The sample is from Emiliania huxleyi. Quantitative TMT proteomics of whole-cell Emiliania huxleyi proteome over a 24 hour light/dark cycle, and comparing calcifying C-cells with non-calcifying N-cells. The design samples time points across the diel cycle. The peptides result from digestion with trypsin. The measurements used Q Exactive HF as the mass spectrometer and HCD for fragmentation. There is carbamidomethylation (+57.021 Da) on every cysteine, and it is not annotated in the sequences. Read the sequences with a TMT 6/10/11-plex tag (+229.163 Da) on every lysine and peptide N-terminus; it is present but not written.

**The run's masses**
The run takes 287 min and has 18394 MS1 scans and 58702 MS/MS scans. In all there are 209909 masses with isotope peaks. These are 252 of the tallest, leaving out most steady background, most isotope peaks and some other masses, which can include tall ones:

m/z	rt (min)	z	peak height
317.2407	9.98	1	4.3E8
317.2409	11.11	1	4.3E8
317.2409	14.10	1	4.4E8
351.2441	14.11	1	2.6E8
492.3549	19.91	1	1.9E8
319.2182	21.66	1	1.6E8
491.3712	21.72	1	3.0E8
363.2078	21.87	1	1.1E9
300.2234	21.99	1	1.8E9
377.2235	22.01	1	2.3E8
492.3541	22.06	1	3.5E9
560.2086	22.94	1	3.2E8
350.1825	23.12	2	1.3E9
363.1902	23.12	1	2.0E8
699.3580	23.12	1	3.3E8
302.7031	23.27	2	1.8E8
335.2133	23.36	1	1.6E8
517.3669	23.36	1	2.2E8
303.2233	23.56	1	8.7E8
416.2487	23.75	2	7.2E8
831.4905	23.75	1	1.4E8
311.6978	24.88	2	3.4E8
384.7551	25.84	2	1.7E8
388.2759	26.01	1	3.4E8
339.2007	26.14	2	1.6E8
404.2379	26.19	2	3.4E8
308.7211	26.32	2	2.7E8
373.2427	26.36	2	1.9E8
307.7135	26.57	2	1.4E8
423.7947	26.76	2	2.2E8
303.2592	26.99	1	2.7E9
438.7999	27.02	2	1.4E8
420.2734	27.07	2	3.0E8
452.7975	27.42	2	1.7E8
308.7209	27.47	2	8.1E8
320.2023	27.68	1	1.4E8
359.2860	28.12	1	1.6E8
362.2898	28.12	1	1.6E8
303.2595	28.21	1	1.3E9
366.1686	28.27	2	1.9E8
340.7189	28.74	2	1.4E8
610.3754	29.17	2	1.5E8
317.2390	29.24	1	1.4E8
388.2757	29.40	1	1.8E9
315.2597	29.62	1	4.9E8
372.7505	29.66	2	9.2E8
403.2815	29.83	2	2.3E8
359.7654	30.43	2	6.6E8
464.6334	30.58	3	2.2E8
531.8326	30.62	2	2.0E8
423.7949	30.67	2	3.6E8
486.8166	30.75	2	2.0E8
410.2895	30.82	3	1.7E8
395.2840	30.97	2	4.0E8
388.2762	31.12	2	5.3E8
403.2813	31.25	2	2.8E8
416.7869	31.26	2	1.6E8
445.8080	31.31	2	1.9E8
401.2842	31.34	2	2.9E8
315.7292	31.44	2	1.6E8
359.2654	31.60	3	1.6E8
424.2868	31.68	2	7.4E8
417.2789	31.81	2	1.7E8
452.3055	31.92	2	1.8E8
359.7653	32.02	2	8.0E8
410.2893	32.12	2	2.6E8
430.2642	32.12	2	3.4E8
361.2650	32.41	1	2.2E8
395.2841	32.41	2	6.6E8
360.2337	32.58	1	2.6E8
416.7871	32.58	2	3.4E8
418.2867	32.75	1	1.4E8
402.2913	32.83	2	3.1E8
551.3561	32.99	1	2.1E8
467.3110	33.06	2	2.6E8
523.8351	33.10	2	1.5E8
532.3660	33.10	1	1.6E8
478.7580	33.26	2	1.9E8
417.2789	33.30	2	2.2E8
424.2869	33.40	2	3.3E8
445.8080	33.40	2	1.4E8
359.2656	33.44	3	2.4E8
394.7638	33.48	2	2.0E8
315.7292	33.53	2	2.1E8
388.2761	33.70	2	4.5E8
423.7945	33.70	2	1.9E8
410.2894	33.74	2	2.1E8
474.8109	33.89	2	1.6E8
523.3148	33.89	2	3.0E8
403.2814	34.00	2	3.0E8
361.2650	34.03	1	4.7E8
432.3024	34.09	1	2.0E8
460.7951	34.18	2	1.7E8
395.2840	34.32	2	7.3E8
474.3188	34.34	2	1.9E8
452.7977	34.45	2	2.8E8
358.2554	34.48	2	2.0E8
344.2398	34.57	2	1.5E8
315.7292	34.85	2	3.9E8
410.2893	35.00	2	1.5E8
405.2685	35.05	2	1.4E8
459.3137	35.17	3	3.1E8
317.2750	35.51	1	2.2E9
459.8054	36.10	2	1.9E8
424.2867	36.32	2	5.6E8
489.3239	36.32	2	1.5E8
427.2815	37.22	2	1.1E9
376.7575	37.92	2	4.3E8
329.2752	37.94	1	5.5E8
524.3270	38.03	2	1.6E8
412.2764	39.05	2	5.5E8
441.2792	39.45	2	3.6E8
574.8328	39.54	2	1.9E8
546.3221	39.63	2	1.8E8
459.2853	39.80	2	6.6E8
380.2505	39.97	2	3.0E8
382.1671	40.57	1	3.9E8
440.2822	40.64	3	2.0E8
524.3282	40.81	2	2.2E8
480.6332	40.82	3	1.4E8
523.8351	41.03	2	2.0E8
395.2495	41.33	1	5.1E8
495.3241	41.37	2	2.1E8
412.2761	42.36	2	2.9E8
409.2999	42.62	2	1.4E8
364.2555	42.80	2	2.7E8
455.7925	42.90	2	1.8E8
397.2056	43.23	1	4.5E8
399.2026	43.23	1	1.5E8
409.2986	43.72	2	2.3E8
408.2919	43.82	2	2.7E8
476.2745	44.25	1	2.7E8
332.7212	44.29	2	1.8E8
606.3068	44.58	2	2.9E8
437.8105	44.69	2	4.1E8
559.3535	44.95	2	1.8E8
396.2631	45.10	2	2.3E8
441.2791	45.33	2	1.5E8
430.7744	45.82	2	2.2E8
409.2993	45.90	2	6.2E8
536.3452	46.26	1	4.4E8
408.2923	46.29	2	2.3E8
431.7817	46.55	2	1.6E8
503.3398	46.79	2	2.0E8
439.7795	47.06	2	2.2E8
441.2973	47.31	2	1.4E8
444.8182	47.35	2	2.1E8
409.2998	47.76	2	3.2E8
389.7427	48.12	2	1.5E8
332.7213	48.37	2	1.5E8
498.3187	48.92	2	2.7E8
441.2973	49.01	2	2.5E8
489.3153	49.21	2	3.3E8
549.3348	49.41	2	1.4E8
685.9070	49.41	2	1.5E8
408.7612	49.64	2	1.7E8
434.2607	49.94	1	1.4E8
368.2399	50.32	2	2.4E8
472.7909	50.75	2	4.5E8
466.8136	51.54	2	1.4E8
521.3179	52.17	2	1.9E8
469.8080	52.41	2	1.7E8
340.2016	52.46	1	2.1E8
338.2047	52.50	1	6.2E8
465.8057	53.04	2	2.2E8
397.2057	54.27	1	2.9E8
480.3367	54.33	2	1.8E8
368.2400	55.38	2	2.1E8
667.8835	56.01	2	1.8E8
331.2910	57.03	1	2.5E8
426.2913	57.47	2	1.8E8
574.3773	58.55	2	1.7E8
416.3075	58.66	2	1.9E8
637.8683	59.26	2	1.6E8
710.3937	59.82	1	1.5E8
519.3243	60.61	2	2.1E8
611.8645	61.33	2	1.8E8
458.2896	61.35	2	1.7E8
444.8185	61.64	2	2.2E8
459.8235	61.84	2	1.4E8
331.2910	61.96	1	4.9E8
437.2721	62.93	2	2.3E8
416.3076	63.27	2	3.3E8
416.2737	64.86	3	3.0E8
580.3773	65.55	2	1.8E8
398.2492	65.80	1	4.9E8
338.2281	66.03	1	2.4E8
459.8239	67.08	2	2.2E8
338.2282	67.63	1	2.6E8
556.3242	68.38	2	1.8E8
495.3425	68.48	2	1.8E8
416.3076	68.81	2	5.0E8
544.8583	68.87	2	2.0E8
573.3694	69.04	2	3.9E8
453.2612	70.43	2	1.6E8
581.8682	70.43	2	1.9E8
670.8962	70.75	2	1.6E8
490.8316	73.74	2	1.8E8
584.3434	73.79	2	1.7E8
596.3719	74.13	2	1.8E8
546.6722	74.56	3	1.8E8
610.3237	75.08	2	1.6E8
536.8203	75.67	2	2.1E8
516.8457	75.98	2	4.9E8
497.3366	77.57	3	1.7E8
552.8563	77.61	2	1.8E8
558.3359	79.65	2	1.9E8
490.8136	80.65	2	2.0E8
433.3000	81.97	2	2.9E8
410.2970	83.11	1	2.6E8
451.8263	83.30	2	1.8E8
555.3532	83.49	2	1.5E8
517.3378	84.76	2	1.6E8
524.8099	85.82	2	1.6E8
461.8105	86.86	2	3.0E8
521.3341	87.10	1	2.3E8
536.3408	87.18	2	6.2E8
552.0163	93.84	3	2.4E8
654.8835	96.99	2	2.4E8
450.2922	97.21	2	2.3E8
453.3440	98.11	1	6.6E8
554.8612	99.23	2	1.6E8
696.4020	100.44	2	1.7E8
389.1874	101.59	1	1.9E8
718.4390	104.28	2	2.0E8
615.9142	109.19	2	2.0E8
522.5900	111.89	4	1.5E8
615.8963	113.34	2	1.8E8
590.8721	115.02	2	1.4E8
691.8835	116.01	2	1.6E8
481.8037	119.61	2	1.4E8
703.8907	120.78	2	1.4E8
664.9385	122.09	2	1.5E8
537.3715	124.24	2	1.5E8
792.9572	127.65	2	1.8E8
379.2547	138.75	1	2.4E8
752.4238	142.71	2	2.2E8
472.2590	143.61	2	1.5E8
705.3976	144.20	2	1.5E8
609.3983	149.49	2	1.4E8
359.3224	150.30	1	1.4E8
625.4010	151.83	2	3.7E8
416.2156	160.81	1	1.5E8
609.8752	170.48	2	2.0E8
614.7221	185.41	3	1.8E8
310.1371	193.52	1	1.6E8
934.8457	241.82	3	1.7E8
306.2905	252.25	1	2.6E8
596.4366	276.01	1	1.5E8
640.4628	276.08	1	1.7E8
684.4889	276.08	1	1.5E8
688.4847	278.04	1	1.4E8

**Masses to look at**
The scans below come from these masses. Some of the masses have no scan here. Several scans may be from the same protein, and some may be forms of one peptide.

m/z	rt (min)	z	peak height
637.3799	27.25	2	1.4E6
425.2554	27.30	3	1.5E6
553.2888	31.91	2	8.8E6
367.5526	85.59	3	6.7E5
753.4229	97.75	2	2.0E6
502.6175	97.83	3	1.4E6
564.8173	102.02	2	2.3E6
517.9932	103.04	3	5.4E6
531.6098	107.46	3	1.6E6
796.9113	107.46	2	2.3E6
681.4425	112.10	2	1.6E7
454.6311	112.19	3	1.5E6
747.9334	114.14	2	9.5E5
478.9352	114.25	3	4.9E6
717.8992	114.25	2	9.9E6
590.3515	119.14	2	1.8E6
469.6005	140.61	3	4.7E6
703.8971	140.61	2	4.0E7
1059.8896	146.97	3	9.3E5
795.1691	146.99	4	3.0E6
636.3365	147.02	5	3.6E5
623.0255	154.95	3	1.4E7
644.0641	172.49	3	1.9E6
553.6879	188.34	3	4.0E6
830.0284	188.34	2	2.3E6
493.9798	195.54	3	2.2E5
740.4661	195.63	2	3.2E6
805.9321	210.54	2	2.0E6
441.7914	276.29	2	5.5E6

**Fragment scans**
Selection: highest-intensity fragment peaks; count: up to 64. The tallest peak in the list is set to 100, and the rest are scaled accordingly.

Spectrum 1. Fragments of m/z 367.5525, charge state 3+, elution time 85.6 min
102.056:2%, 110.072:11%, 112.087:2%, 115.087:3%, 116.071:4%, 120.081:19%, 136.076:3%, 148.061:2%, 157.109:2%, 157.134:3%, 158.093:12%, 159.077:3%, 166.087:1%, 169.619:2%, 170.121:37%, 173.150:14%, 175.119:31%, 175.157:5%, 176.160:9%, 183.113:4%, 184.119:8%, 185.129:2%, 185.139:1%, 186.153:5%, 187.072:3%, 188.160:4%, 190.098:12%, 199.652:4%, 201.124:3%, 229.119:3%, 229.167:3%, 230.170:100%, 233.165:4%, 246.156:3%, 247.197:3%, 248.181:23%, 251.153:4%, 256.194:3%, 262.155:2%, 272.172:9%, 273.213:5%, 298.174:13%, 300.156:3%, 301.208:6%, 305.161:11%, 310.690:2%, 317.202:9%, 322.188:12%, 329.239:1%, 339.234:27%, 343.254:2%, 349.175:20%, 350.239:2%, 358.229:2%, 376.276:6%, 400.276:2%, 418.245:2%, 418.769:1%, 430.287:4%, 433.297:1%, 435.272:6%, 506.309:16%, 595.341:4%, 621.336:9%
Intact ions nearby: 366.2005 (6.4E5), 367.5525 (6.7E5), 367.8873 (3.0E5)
Sequence: HIDALFR (99%)
Ion assignments:
  175.12 y1 +R
  322.19 y2 +F
  435.27 y3 +L
  506.31 y4 +A
  621.34 y5 +D
  184.12 b1^2 +H
  595.34 b3 +ID
  298.17 b3^2
  157.11 y1-H2O
  158.09 y1-NH3
  305.16 y2-NH3
  418.25 y3-NH3
  339.23 a1
  300.16 int IDA
  110.07 immonium H
  112.09 immonium R-NH3
  120.08 immonium F
  230.17 whole tag

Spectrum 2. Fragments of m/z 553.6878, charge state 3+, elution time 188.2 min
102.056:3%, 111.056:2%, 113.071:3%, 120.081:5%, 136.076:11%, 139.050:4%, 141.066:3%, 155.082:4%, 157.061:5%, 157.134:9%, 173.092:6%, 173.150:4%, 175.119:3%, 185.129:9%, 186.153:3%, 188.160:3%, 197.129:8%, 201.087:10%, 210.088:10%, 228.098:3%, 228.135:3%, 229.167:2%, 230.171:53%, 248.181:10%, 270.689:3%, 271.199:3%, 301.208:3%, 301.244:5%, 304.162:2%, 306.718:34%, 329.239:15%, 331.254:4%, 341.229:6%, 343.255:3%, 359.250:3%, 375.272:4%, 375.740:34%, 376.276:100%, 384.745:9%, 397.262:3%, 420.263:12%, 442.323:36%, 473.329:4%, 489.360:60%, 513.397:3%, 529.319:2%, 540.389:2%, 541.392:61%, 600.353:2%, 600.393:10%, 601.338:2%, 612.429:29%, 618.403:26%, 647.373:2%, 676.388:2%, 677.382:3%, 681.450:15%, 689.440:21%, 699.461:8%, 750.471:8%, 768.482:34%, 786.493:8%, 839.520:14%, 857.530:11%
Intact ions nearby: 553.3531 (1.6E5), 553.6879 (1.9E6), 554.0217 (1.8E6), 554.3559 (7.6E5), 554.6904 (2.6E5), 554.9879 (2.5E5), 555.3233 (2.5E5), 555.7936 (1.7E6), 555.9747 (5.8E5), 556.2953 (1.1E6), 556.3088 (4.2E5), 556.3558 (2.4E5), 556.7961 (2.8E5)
Sequence: VLVASSALAEIK (99%)
Ion assignments:
  376.28 y1 +K
  489.36 y2 +I
  618.40 y3 +E
  689.44 y4 +A
  329.24 b1 +V
  442.32 b2 +L
  541.39 b3 +V
  612.43 b4 +A
  699.46 b5 +S
  786.49 b6 +S
  857.53 b7 +A
  359.25 y1-NH3
  600.39 y3-H2O
  681.45 b5-H2O
  768.48 b6-H2O
  839.52 b7-H2O
  301.24 a1
  513.40 a3
  157.13 int AL-CO
  173.09 int AE-CO
  185.13 int AL
  201.09 int AE
  102.06 immonium E
  230.17 whole tag

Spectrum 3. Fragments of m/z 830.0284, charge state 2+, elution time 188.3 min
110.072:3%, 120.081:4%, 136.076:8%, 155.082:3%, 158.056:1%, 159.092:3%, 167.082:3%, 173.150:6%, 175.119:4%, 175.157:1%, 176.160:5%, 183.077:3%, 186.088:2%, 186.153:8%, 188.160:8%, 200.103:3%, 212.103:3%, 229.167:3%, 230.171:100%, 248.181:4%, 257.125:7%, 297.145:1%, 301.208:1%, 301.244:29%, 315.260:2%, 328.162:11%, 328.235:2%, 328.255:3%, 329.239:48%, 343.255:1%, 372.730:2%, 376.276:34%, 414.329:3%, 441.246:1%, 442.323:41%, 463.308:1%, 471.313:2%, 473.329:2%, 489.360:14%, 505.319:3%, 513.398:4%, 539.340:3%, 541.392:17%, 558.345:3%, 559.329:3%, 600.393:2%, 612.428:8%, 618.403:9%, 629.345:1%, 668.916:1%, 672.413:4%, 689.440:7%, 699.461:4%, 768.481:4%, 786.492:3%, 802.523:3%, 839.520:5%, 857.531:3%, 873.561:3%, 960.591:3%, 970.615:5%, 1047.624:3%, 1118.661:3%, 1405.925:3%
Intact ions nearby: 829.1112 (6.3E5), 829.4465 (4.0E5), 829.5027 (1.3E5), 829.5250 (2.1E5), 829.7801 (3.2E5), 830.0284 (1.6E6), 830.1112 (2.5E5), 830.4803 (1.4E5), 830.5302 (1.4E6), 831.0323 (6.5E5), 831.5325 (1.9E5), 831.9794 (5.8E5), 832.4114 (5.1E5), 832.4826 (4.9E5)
The same neutral mass as scan 2, at another charge and at about the same time. Recurring here: scan 2's b4, b5, b6, b7, y1, y2, y3 and y4.
Sequence: VLVASSALAEIK (99%)
Ion assignments:
  376.28 y1 +K
  489.36 y2 +I
  618.40 y3 +E
  689.44 y4 +A
  802.52 y5 +L
  873.56 y6 +A
  960.59 y7 +S
  1047.62 y8 +S
  1118.66 y9 +A
  329.24 b1 +V
  442.32 b2 +L
  541.39 b3 +V
  612.43 b4 +A
  699.46 b5 +S
  786.49 b6 +S
  857.53 b7 +A
  970.62 b8 +L
  600.39 y3-H2O
  672.41 y4-NH3
  768.48 b6-H2O
  839.52 b7-H2O
  301.24 a1
  414.33 a2
  513.40 a3
  230.17 whole tag

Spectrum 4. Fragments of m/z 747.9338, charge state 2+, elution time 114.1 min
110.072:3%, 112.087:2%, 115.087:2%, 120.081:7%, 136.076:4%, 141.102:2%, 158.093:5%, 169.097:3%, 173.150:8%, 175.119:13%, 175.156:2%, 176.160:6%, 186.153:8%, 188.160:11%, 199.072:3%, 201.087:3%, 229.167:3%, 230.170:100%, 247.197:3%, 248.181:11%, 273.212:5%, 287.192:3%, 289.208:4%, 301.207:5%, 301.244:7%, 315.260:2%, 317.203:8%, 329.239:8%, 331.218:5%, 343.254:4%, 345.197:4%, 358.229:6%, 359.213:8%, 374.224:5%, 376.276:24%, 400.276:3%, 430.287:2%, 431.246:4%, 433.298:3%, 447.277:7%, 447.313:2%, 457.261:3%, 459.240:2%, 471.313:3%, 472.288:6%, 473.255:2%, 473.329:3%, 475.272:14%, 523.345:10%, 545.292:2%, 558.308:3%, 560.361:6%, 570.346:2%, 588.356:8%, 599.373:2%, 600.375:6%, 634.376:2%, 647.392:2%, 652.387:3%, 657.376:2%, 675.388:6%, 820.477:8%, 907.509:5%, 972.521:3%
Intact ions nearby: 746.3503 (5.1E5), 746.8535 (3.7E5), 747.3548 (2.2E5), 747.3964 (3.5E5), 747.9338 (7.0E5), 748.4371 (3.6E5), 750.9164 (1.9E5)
Sequence: SGTISPAEFK (99%)
Ion assignments:
  376.28 y1 +K
  523.35 y2 +F
  652.39 y3 +E
  820.48 y5 +PA
  907.51 y6 +S
  317.20 b1 +S
  374.22 b2 +G
  475.27 b3 +T
  588.36 b4 +I
  675.39 b5 +S
  972.52 b8 +PAE
  634.38 y3-H2O
  457.26 b3-H2O
  570.35 b4-H2O
  657.38 b5-H2O
  289.21 a1
  447.28 a3
  560.36 a4
  647.39 a5
  120.08 immonium F
  230.17 whole tag

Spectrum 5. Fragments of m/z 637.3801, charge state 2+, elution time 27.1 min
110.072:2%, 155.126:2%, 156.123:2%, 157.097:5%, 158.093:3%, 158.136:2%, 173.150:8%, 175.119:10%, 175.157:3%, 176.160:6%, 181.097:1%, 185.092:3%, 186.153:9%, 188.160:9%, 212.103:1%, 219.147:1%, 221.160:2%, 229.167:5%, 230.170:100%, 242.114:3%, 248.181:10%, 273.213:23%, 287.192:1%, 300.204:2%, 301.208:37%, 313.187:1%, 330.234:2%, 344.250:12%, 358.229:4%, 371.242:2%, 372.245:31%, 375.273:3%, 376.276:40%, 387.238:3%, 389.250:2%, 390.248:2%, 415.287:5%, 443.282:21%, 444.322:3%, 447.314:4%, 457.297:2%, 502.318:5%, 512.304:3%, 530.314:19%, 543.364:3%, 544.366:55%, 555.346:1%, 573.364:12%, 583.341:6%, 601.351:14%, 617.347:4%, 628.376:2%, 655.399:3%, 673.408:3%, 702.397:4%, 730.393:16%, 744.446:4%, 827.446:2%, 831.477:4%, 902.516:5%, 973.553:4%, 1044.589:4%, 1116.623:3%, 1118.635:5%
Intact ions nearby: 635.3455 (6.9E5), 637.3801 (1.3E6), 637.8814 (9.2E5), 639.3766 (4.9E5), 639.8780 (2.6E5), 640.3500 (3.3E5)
Sequence: AAASAEPAK (99%)
Ion assignments:
  376.28 y1 +K
  447.31 y2 +A
  544.37 y3 +P
  673.41 y4 +E
  744.45 y5 +A
  831.48 y6 +S
  902.52 y7 +A
  973.55 y8 +A
  301.21 b1 +A
  372.25 b2 +A
  443.28 b3 +A
  530.31 b4 +S
  601.35 b5 +A
  730.39 b6 +E
  827.45 b7 +P
  655.40 y4-H2O
  512.30 b4-H2O
  583.34 b5-H2O
  273.21 a1
  344.25 a2
  415.29 a3
  502.32 a4
  702.40 a6
  628.38 parent-H2O^2
  230.17 whole tag

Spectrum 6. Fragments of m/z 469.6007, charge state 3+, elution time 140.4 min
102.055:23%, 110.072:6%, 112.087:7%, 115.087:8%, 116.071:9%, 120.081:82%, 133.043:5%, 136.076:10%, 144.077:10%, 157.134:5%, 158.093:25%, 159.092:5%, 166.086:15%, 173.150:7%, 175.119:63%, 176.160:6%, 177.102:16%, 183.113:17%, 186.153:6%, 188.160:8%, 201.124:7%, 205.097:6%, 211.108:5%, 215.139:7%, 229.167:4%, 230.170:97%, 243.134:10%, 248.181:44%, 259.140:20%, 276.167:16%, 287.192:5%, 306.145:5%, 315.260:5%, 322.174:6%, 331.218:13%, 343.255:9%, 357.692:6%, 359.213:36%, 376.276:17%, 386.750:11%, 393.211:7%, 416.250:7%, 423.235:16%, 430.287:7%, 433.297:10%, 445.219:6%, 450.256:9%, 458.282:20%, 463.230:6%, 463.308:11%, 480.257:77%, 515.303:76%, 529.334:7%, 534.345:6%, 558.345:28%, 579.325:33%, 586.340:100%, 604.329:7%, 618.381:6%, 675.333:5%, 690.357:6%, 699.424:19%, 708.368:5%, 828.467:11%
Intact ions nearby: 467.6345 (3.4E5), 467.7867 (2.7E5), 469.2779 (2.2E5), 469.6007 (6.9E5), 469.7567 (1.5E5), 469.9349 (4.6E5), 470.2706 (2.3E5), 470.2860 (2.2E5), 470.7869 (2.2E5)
Sequence: DIGALEQYIR (85%)
Ion assignments:
  175.12 y1 +R
  579.33 y4 +QYI
  708.37 y5 +E
  458.28 b2 +DI
  515.30 b3 +G
  586.34 b4 +A
  699.42 b5 +L
  828.47 b6 +E
  158.09 y1-NH3
  690.36 y5-H2O
  430.29 a2
  558.35 a4
  102.06 immonium E
  112.09 immonium R-NH3
  136.08 immonium Y
  230.17 whole tag

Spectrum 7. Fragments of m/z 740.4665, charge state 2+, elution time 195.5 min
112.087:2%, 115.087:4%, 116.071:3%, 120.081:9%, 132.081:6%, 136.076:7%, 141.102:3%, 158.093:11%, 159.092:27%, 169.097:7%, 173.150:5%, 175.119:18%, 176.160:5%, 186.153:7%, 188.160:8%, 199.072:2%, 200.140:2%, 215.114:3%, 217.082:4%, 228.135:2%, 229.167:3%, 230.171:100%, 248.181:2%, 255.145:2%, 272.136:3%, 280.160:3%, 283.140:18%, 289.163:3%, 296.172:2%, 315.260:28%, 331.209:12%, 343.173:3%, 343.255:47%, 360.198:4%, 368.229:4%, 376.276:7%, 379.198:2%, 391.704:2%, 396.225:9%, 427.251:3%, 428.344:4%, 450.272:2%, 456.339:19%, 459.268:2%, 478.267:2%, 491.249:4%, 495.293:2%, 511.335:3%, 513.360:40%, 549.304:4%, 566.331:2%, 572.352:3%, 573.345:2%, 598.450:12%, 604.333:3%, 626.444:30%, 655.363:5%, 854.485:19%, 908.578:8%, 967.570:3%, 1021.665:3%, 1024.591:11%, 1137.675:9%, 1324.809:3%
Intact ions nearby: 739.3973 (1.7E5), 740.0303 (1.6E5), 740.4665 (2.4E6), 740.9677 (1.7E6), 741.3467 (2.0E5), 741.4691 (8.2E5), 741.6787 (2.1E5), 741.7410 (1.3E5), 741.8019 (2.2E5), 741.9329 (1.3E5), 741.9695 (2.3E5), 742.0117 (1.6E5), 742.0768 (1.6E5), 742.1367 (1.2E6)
Sequence: LLGLPANLVAGGR (99%)
Ion assignments:
  175.12 y1 +R
  289.16 y3 +GG
  360.20 y4 +A
  459.27 y5 +V
  572.35 y6 +L
  854.49 y9 +PAN
  967.57 y10 +L
  1024.59 y11 +G
  1137.68 y12 +L
  343.26 b1 +L
  456.34 b2 +L
  513.36 b3 +G
  626.44 b4 +L
  908.58 b7 +PAN
  1021.67 b8 +L
  158.09 y1-NH3
  215.11 y2-NH3
  272.14 y3-NH3
  343.17 y4-NH3
  315.26 a1
  428.34 a2
  598.45 a4
  141.10 int PA-CO
  169.10 int PA
  200.14 int NL-CO
  228.14 int NL
  283.14 int PAN
  396.23 int LPAN
  495.29 int PANLV
  566.33 int PANLVA
  112.09 immonium R-NH3
  230.17 whole tag

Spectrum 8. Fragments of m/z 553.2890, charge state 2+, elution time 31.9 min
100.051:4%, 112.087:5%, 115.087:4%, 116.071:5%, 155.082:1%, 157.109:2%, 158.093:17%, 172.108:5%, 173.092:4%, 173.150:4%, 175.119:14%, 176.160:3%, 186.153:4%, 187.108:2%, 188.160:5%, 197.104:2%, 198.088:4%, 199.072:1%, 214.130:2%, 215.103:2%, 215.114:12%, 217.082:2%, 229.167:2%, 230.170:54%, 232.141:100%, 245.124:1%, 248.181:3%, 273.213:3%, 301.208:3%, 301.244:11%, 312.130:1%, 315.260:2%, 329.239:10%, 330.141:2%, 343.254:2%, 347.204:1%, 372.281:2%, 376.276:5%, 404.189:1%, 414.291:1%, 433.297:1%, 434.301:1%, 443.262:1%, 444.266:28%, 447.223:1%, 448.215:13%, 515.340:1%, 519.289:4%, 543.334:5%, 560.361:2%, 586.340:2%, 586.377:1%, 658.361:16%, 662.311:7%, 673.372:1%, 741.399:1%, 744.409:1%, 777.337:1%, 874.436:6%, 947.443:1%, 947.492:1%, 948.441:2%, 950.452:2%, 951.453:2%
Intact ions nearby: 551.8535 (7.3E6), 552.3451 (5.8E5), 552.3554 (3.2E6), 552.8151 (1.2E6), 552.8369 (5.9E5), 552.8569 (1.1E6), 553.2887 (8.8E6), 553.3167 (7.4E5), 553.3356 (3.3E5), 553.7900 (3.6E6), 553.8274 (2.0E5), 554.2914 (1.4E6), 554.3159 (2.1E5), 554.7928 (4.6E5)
Sequence: VDVDTDGR (99%)
Ion assignments:
  175.12 y1 +R
  232.14 y2 +G
  448.22 y4 +TD
  662.31 y6 +VD
  777.34 y7 +D
  329.24 b1 +V
  444.27 b2 +D
  543.33 b3 +V
  658.36 b4 +D
  874.44 b6 +TD
  157.11 y1-H2O
  158.09 y1-NH3
  214.13 y2-H2O
  215.11 y2-NH3
  330.14 y3-NH3
  741.40 b5-H2O
  301.24 a1
  515.34 a3
  187.11 int DV-CO
  199.07 int DT-H2O
  215.10 int DV
  217.08 int DT
  112.09 immonium R-NH3
  230.17 whole tag
Further peaks fit a co-eluting peptide: LAGDSAVSR, charge 2, m/z 552.82; its peaks: b2 414.29, y5 519.29, b4 586.34, b5 673.37, b6 744.41

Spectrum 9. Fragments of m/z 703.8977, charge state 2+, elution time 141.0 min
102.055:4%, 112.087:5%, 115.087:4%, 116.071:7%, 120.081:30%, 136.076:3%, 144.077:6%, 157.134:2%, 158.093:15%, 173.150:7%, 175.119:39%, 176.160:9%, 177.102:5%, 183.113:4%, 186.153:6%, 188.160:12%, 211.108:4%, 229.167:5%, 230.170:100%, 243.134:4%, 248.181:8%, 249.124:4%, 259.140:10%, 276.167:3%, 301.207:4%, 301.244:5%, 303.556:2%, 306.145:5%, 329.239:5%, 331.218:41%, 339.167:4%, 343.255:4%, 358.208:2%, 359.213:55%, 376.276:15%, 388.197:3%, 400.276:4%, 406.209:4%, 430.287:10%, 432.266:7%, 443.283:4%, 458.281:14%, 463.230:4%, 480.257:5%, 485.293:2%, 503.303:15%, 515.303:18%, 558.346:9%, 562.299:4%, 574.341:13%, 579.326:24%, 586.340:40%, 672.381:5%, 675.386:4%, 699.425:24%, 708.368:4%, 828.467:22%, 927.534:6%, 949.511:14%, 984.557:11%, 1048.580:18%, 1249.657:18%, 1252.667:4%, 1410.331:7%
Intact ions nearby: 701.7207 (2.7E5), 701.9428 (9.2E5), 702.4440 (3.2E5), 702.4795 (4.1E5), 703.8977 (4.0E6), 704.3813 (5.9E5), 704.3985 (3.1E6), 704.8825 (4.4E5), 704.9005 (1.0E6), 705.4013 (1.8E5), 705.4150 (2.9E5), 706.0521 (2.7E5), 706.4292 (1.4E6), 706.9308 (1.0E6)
Same neutral mass as scan 6, at another charge. The peaks in common include scan 6's b2, b3, b4, b5, b6, y1, y4 and y5.
Sequence: DIGALEQYIR (80%)
Ion assignments:
  175.12 y1 +R
  579.33 y4 +QYI
  708.37 y5 +E
  949.51 y8 +GAL
  458.28 b2 +DI
  515.30 b3 +G
  586.34 b4 +A
  699.43 b5 +L
  828.47 b6 +E
  158.09 y1-NH3
  562.30 y4-NH3
  430.29 a2
  558.35 a4
  102.06 immonium E
  112.09 immonium R-NH3
  136.08 immonium Y
  230.17 whole tag

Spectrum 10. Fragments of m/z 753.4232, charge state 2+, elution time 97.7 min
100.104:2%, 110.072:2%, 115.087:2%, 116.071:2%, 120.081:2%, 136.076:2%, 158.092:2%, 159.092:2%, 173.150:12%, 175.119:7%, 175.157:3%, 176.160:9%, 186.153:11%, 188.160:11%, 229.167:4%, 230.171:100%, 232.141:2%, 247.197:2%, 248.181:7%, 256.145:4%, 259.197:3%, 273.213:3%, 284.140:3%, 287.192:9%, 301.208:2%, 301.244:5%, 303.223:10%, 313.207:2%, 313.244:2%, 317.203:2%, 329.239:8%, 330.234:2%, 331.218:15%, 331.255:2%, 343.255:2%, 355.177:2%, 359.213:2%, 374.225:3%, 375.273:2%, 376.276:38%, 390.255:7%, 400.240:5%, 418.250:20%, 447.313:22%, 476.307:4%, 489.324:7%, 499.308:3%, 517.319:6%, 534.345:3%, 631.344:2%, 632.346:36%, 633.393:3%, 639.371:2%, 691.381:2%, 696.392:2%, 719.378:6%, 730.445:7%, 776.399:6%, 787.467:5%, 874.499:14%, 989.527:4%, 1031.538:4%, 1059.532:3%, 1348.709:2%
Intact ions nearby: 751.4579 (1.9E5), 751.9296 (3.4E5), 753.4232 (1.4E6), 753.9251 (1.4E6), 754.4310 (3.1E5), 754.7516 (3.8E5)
Sequence: TSVDSGPWAK (99%)
Ion assignments:
  376.28 y1 +K
  447.31 y2 +A
  633.39 y3 +W
  730.45 y4 +P
  787.47 y5 +G
  874.50 y6 +S
  989.53 y7 +D
  331.22 b1 +T
  418.25 b2 +S
  517.32 b3 +V
  632.35 b4 +D
  719.38 b5 +S
  776.40 b6 +G
  1059.53 b8 +PW
  400.24 b2-H2O
  499.31 b3-H2O
  303.22 a1
  390.26 a2
  489.32 a3
  691.38 a5
  1031.54 a8
  256.15 int PW-CO
  284.14 int PW
  355.18 int PWA
  159.09 immonium W
  230.17 whole tag

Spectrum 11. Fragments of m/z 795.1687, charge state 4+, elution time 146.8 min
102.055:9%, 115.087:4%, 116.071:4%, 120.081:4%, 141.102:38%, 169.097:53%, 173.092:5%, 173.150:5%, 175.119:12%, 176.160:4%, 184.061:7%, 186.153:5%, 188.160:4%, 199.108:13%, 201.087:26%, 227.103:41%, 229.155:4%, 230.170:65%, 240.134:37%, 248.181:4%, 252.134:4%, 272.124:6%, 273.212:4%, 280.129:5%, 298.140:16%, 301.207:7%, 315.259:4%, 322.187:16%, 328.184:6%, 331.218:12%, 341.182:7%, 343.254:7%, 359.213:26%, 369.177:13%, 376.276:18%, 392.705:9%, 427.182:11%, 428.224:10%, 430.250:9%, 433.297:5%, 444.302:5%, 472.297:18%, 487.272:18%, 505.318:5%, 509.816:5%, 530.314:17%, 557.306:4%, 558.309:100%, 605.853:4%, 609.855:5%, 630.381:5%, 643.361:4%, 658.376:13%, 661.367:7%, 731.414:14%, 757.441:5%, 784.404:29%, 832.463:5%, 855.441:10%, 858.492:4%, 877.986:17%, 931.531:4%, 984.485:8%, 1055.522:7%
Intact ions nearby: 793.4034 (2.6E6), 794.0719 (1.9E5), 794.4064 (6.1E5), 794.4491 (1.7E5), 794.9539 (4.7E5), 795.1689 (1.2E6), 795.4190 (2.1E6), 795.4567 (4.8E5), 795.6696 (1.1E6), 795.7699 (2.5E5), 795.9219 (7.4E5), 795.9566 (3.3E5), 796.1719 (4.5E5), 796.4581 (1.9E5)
Sequence: AEGAPEAEAPAAEPAPAAEAEKPLEFR (99%)
Ion assignments:
  175.12 y1 +R
  322.19 y2 +F
  661.37 y5 +PLE
  509.82 y6^2 +K
  609.86 y8^2 +AE
  877.99 y14^2
  301.21 b1 +A
  430.25 b2 +E
  487.27 b3 +G
  558.31 b4 +A
  784.40 b6 +PE
  855.44 b7 +A
  984.49 b8 +E
  1055.52 b9 +A
  643.36 y5-H2O
  273.21 a1
  530.31 a4
  240.13 int APA
  272.12 int AEA
  280.13 int APE-H2O
  298.14 int APE
  369.18 int APEA
  427.18 int PEAE
  102.06 immonium E
  120.08 immonium F
  230.17 whole tag

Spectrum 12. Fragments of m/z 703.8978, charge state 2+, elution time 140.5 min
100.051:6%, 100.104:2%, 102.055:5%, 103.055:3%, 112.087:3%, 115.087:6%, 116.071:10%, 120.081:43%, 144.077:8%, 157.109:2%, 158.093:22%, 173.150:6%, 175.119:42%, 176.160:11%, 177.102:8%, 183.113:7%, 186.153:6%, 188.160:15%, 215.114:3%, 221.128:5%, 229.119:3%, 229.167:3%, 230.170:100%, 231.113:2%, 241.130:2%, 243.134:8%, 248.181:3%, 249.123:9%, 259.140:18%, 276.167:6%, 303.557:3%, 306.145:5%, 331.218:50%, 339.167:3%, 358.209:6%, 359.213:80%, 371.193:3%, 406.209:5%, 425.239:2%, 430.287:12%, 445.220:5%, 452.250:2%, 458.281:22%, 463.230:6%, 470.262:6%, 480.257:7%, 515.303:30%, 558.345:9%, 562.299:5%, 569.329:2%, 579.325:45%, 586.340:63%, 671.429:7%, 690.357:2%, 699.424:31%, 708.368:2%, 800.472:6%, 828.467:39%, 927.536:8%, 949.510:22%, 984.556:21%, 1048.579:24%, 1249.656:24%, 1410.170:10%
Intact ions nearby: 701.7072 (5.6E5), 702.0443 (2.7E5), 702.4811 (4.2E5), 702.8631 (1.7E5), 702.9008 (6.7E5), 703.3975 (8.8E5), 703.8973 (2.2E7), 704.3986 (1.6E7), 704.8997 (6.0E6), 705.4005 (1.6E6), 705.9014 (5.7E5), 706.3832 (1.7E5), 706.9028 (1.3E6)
Same neutral mass as scan 6, in a different charge state and at about the same time. The peaks in common include scan 6's b2, b3, b4, b5, b6, y1, y4 and y5.
Sequence: DIGALEQYIR (90%)
Ion assignments:
  175.12 y1 +R
  579.33 y4 +QYI
  708.37 y5 +E
  949.51 y8 +GAL
  458.28 b2 +DI
  515.30 b3 +G
  586.34 b4 +A
  699.42 b5 +L
  828.47 b6 +E
  157.11 y1-H2O
  158.09 y1-NH3
  562.30 y4-NH3
  690.36 y5-H2O
  430.29 a2
  558.35 a4
  671.43 a5
  800.47 a6
  371.19 int LEQ
  102.06 immonium E
  112.09 immonium R-NH3
  230.17 whole tag

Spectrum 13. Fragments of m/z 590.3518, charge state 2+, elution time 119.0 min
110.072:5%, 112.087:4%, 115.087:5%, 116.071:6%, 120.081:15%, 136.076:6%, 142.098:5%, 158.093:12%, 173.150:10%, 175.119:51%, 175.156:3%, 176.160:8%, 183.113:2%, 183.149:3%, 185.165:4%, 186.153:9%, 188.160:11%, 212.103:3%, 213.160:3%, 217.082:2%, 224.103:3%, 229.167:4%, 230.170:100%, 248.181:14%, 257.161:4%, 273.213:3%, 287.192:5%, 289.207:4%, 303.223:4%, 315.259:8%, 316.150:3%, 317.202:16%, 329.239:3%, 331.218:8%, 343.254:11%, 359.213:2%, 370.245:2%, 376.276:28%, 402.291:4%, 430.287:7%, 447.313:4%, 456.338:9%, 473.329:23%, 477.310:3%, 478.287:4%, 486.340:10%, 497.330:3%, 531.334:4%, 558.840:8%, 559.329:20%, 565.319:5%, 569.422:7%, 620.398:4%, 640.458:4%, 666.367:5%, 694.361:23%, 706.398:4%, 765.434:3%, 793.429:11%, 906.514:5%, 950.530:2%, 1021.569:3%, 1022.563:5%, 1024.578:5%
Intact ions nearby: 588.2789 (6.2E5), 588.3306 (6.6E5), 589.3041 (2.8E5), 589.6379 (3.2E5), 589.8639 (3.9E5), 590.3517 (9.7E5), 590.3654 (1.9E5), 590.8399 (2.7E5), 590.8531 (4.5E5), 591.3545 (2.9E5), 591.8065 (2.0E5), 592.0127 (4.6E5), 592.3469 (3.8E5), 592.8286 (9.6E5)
Sequence: TFSEVLVR (99%)
Ion assignments:
  175.12 y1 +R
  486.34 y4 +VLV
  331.22 b1 +T
  478.29 b2 +F
  565.32 b3 +S
  694.36 b4 +E
  793.43 b5 +V
  906.51 b6 +L
  158.09 y1-NH3
  257.16 y2-NH3
  370.25 y3-NH3
  303.22 a1
  666.37 a4
  765.43 a5
  316.15 int SEV
  112.09 immonium R-NH3
  120.08 immonium F
  230.17 whole tag

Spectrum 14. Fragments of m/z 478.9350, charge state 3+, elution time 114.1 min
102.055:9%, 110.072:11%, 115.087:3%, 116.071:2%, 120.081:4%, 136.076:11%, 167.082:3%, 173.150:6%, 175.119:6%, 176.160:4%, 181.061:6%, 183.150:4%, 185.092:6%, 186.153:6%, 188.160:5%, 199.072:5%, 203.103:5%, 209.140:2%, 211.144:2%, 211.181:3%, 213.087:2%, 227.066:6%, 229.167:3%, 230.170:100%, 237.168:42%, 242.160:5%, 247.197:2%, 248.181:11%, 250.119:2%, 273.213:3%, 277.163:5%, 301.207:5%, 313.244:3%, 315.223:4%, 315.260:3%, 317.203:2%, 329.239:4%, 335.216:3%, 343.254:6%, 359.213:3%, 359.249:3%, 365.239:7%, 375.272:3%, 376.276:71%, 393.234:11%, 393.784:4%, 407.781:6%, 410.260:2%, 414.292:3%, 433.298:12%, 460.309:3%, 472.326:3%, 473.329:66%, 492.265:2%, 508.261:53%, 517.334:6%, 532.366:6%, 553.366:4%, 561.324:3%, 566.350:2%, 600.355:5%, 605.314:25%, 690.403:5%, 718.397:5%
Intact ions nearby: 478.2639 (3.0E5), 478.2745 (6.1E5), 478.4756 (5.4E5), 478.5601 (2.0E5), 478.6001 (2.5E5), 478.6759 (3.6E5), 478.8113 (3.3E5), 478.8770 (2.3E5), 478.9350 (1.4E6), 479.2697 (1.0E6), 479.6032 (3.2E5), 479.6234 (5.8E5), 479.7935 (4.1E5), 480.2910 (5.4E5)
Sequence: YDPLEDPK (80%)
Ion assignments:
  376.28 y1 +K
  473.33 y2 +P
  237.17 y2^2
  393.23 b1 +Y
  508.26 b2 +D
  605.31 b3 +P
  718.40 b4 +L
  359.25 y1-NH3
  365.24 a1
  690.40 a4
  183.15 int PL-CO
  185.09 int DP-CO
  211.14 int PL
  213.09 int DP
  102.06 immonium E
  136.08 immonium Y
  230.17 whole tag

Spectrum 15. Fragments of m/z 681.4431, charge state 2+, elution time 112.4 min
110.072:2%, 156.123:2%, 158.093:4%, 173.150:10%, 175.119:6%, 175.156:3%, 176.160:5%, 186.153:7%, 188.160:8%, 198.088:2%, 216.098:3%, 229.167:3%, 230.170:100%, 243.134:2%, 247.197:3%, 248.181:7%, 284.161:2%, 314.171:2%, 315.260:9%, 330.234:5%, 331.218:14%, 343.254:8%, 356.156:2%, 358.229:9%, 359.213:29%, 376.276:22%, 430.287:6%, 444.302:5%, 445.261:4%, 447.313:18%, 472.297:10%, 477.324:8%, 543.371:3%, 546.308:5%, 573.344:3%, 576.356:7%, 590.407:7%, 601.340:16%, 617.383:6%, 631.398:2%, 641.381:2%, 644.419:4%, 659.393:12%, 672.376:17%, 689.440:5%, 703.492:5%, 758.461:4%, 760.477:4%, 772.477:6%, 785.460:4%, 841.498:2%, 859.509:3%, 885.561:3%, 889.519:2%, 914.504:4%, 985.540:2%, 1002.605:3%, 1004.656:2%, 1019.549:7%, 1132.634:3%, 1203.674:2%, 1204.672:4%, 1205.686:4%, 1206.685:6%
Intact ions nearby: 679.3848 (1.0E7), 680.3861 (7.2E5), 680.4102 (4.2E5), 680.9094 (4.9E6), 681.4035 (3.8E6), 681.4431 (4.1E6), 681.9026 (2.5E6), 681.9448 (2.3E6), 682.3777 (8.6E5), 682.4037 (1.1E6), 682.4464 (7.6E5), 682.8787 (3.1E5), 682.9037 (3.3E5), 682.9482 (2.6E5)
Sequence: QSTLILTK (95%)
Ion assignments:
  376.28 y1 +K
  477.32 y2 +T
  590.41 y3 +L
  703.49 y4 +I
  1004.66 y7 +STL
  358.23 b1 +Q
  445.26 b2 +S
  546.31 b3 +T
  659.39 b4 +L
  772.48 b5 +I
  885.56 b6 +L
  641.38 b4-H2O
  330.23 a1
  631.40 a4
  230.17 whole tag
Further peaks fit a co-eluting peptide: ISLTNTLQSR, charge 2, m/z 681.40; its peaks: y1 175.12, b2 430.29, b3 543.37, b4 644.42, b5 758.46, b6 859.51, y9 1019.55

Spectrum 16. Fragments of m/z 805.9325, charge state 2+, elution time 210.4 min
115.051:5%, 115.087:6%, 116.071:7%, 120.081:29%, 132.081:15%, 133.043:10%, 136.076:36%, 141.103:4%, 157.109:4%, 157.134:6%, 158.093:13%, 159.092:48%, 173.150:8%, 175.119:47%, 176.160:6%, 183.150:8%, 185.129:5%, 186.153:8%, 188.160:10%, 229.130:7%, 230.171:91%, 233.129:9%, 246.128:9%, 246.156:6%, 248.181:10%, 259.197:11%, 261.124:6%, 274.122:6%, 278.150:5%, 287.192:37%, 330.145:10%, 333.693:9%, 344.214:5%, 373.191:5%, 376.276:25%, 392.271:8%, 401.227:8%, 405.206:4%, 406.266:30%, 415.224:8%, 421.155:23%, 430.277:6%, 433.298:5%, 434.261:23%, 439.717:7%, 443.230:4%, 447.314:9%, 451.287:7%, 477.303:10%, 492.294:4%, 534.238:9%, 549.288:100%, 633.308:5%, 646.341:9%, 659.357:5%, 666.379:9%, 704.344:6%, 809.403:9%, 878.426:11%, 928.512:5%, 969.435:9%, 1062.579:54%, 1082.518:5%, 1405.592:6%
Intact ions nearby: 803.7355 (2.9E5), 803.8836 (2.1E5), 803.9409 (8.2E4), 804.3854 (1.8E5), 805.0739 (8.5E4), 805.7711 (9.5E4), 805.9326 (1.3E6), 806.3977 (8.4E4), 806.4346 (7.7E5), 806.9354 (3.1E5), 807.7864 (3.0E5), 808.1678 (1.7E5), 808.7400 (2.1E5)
Sequence: GFDPYCLVALAR (99%)
Ion assignments:
  175.12 y1 +R
  246.16 y2 +A
  430.28 y4 +AL
  1062.58 y9
  287.19 b1 +G
  434.26 b2 +F
  549.29 b3 +D
  646.34 b4 +P
  809.40 b5 +Y
  969.44 b6 +C
  1082.52 b7 +L
  157.11 y1-H2O
  158.09 y1-NH3
  229.13 y2-NH3
  259.20 a1
  406.27 a2
  157.13 int AL-CO
  185.13 int AL
  233.13 int PY-CO
  246.13 int CL-CO
  261.12 int PY
  274.12 int CL
  373.19 int CLV
  421.16 int PYC
  534.24 int PYCL
  633.31 int PYCLV
  704.34 int PYCLVA
  120.08 immonium F
  133.04 immonium C(cam)
  136.08 immonium Y
  230.17 whole tag

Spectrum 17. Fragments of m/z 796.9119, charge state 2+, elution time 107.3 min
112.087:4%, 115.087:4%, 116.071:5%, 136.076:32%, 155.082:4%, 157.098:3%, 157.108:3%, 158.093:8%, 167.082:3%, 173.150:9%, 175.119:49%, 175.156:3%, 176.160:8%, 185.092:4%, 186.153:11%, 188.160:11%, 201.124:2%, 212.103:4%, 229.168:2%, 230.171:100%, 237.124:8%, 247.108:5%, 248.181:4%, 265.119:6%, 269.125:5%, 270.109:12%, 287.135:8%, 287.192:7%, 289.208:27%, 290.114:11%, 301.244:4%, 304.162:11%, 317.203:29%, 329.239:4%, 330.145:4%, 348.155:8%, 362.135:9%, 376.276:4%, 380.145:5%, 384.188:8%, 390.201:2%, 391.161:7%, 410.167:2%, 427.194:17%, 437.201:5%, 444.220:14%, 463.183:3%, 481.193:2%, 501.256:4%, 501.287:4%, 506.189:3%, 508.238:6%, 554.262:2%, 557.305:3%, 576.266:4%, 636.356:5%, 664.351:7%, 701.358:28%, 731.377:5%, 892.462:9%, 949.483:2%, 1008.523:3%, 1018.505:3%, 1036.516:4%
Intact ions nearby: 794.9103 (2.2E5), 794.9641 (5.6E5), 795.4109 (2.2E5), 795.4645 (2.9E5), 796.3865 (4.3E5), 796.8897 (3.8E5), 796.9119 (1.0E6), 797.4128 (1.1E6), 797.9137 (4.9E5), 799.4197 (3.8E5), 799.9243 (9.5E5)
Sequence: SPSYLDGSLPGDR (99%)
Ion assignments:
  175.12 y1 +R
  444.22 y4 +PGD
  557.31 y5 +L
  701.36 y7 +GS
  317.20 b1 +S
  501.29 b3 +PS
  664.35 b4 +Y
  892.46 b6 +LD
  949.48 b7 +G
  1036.52 b8 +S
  157.11 y1-H2O
  158.09 y1-NH3
  330.15 y3-NH3
  427.19 y4-NH3
  1018.51 b8-H2O
  289.21 a1
  636.36 a4
  1008.52 a8
  155.08 int PG
  157.10 int PS-CO
  167.08 int PS-H2O
  185.09 int PS
  201.12 int SL
  270.11 int PGD
  348.16 int PSY
  576.27 int PSYLD
  112.09 immonium R-NH3
  136.08 immonium Y
  230.17 whole tag

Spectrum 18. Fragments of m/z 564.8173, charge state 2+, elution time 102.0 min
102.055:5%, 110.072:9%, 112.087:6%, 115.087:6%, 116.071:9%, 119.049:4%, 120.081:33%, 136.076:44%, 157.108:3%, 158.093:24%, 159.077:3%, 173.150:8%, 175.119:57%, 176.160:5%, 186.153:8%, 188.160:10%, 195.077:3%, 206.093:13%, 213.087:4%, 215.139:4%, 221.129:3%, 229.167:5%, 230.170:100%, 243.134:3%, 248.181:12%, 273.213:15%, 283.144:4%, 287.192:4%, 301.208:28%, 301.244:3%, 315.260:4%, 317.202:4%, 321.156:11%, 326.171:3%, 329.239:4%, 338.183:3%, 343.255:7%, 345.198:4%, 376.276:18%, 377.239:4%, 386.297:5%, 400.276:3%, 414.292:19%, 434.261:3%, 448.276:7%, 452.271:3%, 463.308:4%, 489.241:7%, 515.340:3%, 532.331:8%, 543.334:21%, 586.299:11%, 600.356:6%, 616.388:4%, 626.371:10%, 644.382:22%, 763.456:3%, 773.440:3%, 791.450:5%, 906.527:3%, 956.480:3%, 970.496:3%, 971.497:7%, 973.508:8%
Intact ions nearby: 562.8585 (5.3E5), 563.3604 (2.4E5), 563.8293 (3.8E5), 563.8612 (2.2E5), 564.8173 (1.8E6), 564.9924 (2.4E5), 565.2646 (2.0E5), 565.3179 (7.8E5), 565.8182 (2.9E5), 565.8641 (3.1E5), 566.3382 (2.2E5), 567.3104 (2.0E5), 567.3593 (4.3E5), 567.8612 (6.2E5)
Sequence: ALETFYR (98%)
Ion assignments:
  175.12 y1 +R
  338.18 y2 +Y
  586.30 y4 +TF
  301.21 b1 +A
  414.29 b2 +L
  543.33 b3 +E
  644.38 b4 +T
  791.45 b5 +F
  157.11 y1-H2O
  158.09 y1-NH3
  321.16 y2-NH3
  626.37 b4-H2O
  773.44 b5-H2O
  273.21 a1
  386.30 a2
  515.34 a3
  616.39 a4
  763.46 a5
  215.14 int LE-CO
  243.13 int LE
  102.06 immonium E
  112.09 immonium R-NH3
  120.08 immonium F
  136.08 immonium Y
  230.17 whole tag

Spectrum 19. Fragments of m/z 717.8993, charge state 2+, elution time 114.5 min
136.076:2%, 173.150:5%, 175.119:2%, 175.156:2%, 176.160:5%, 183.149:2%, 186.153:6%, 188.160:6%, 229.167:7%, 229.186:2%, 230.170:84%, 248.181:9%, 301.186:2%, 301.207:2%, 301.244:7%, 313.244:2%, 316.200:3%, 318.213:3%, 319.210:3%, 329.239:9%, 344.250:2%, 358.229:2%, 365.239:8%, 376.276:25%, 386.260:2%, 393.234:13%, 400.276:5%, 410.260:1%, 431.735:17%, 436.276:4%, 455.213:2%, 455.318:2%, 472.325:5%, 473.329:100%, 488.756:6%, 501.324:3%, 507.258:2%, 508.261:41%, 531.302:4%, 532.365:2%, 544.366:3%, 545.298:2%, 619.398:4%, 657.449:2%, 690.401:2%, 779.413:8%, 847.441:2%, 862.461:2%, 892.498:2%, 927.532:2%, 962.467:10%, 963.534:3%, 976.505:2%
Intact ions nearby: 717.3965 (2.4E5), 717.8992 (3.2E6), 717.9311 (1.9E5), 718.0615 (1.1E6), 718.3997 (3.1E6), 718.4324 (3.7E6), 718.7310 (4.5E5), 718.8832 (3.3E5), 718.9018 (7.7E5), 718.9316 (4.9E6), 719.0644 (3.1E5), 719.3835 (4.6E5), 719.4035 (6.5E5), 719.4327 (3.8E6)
Sequence: YDPLEDPK (65%)
Ion assignments:
  376.28 y1 +K
  473.33 y2 +P
  927.53 y6
  393.23 b1 +Y
  508.26 b2 +D
  847.44 b5 +PLE
  962.47 b6 +D
  455.32 y2-H2O
  365.24 a1
  455.21 int DPLE
  136.08 immonium Y
  230.17 whole tag

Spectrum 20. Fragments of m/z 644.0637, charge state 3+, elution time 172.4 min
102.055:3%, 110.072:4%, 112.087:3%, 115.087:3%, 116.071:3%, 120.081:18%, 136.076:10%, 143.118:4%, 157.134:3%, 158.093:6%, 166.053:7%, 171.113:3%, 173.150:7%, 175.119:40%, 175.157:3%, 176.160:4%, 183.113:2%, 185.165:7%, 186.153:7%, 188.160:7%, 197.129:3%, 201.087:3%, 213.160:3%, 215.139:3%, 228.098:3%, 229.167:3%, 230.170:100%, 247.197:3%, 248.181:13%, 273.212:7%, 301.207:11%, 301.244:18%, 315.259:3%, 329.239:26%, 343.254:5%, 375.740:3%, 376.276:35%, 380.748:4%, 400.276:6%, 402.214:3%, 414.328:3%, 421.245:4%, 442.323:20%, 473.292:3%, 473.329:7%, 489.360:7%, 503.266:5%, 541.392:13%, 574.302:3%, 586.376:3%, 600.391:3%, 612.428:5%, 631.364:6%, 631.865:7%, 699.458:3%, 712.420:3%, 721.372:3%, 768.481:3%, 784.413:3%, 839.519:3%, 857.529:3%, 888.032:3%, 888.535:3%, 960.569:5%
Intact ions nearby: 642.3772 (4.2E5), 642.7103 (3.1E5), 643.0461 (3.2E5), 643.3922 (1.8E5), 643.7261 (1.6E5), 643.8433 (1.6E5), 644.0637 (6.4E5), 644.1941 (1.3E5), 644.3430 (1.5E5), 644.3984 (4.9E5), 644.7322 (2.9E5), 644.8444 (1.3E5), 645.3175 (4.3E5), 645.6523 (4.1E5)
Relative to scan 3, this peptide measures about 271.13 Da heavier. The peaks in common include that scan's b1, b2, b3, b4, b5 and b7. Moved by the same mass: that scan's y4 to 960.57 (y6 here).
Sequence: VLVASSALAEIKDR (99%)
Ion assignments:
  175.12 y1 +R
  380.75 y4^2 +IKD
  960.57 y6 +AE
  329.24 b1 +V
  442.32 b2 +L
  541.39 b3 +V
  612.43 b4 +A
  699.46 b5 +S
  857.53 b7 +SA
  158.09 y1-NH3
  768.48 b6-H2O
  839.52 b7-H2O
  301.24 a1
  414.33 a2
  586.38 int IKD
  600.39 int EIK
  102.06 immonium E
  112.09 immonium R-NH3
  230.17 whole tag

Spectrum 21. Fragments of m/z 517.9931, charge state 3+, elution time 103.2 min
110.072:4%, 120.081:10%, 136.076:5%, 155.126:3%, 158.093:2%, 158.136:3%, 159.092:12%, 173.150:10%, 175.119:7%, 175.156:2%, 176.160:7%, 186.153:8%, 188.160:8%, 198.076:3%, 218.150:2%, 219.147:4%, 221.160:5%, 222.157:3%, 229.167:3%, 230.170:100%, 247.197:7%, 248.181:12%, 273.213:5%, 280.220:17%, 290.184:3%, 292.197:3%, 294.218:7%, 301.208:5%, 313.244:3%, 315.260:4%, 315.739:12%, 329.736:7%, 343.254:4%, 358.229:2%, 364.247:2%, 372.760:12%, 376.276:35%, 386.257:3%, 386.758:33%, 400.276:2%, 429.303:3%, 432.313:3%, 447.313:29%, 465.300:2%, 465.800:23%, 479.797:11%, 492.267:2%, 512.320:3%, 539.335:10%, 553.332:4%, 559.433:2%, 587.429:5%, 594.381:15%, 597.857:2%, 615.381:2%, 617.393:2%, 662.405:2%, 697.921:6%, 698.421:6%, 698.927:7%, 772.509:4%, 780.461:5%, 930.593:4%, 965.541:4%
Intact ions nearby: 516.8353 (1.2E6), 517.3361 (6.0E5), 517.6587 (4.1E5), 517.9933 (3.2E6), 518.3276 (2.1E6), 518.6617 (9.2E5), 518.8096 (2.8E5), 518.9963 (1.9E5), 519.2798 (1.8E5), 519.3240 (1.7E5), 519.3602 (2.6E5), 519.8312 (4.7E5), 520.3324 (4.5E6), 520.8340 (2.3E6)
Sequence: KANWFAK (99%)
Ion assignments:
  376.28 y1 +K
  447.31 y2 +A
  594.38 y3 +F
  780.46 y4 +W
  965.54 y6 +AN
  587.43 b1 +K
  294.22 b1^2
  329.74 b2^2 +A
  772.51 b3 +N
  386.76 b3^2
  479.80 b4^2 +W
  553.33 b5^2 +F
  429.30 y2-H2O
  559.43 a1
  512.32 parent-NH3^3
  120.08 immonium F
  159.09 immonium W
  230.17 whole tag

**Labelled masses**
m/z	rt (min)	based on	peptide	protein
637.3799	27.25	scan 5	AAASAEPAK	Uncharacterized protein (A0A7S3VXQ3)
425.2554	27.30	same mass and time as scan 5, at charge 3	AAASAEPAK	Uncharacterized protein (A0A7S3VXQ3)
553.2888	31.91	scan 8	VDVDTDGR	Large ribosomal subunit protein uL4c (R1DBB7)
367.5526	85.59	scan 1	HIDALFR	Uncharacterized protein (A0A6V2UU69)
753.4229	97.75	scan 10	TSVDSGPWAK	Light harvesting protein (A0A7S3TAA1)
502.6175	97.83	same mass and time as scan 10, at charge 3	TSVDSGPWAK	Light harvesting protein (A0A7S3TAA1)
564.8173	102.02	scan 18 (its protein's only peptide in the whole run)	ALETFYR	NADP-dependent oxidoreductase domain-containing protein (A0A7S3TNQ8) (rests on one peptide)
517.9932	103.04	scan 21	KANWFAK	50S ribosomal protein L32, chloroplastic (R1EAI8)
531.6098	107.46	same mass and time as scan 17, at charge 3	SPSYLDGSLPGDR	Light harvesting protein (A0A7S3TAA1)
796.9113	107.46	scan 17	SPSYLDGSLPGDR	Light harvesting protein (A0A7S3TAA1)
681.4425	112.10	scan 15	QSTLILTK	Large ribosomal subunit protein uL4c (R1DBB7)
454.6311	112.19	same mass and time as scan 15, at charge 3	QSTLILTK	Large ribosomal subunit protein uL4c (R1DBB7)
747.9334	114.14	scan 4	SGTISPAEFK	Uncharacterized protein (A0A6V2UU69)
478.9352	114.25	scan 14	YDPLEDPK (uncertain)	50S ribosomal protein L32, chloroplastic (R1EAI8), if the peptide is right
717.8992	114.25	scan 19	YDPLEDPK (uncertain)	50S ribosomal protein L32, chloroplastic (R1EAI8), if the peptide is right
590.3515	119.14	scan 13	TFSEVLVR	Uncharacterized protein (A0A6V2UU69)
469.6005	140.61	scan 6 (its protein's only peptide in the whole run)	DIGALEQYIR	TIR domain-containing protein (A0A7S3TEI4) (rests on one peptide)
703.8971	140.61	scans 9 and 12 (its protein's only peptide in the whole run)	DIGALEQYIR	TIR domain-containing protein (A0A7S3TEI4) (rests on one peptide)
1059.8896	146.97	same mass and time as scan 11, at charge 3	AEGAPEAEAPAAEPAPAAEAEKPLEFR	Uncharacterized protein (A0A7S3VXQ3)
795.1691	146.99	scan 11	AEGAPEAEAPAAEPAPAAEAEKPLEFR	Uncharacterized protein (A0A7S3VXQ3)
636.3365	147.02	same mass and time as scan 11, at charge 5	AEGAPEAEAPAAEPAPAAEAEKPLEFR	Uncharacterized protein (A0A7S3VXQ3)
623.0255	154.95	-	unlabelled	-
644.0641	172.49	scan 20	VLVASSALAEIKDR	Large ribosomal subunit protein uL4c (R1DBB7)
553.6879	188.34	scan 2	VLVASSALAEIK	Large ribosomal subunit protein uL4c (R1DBB7)
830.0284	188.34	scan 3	VLVASSALAEIK	Large ribosomal subunit protein uL4c (R1DBB7)
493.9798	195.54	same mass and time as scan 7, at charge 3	LLGLPANLVAGGR	Light harvesting protein (A0A7S3TAA1)
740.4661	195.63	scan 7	LLGLPANLVAGGR	Light harvesting protein (A0A7S3TAA1)
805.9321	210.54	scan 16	GFDPYCLVALAR	Light harvesting protein (A0A7S3TAA1)
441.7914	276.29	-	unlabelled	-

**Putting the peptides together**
- Scans 1, 4 and 13: 3 peptides of Uncharacterized protein (EHUX00137_LOCUS34766, A0A6V2UU69). These scans cover residues 45-52, 392-401 and 425-431 of its 552 residues.
- Scans 2, 3, 8, 15 and 20: 4 peptides of Large ribosomal subunit protein uL4c (EMIHUDRAFT_441818, R1DBB7). These scans cover residues 179-194 and 229-242 of its 245 residues.
- Scans 5 and 11: 2 peptides of Uncharacterized protein (EHUX00137_LOCUS890, A0A7S3VXQ3). These scans cover residues 45-80 of its 113 residues.
- Scans 7, 10, 16 and 17: 4 peptides of Light harvesting protein (EHUX00137_LOCUS34264, A0A7S3TAA1). These scans cover residues 52-76, 79-88 and 141-153 of its 257 residues.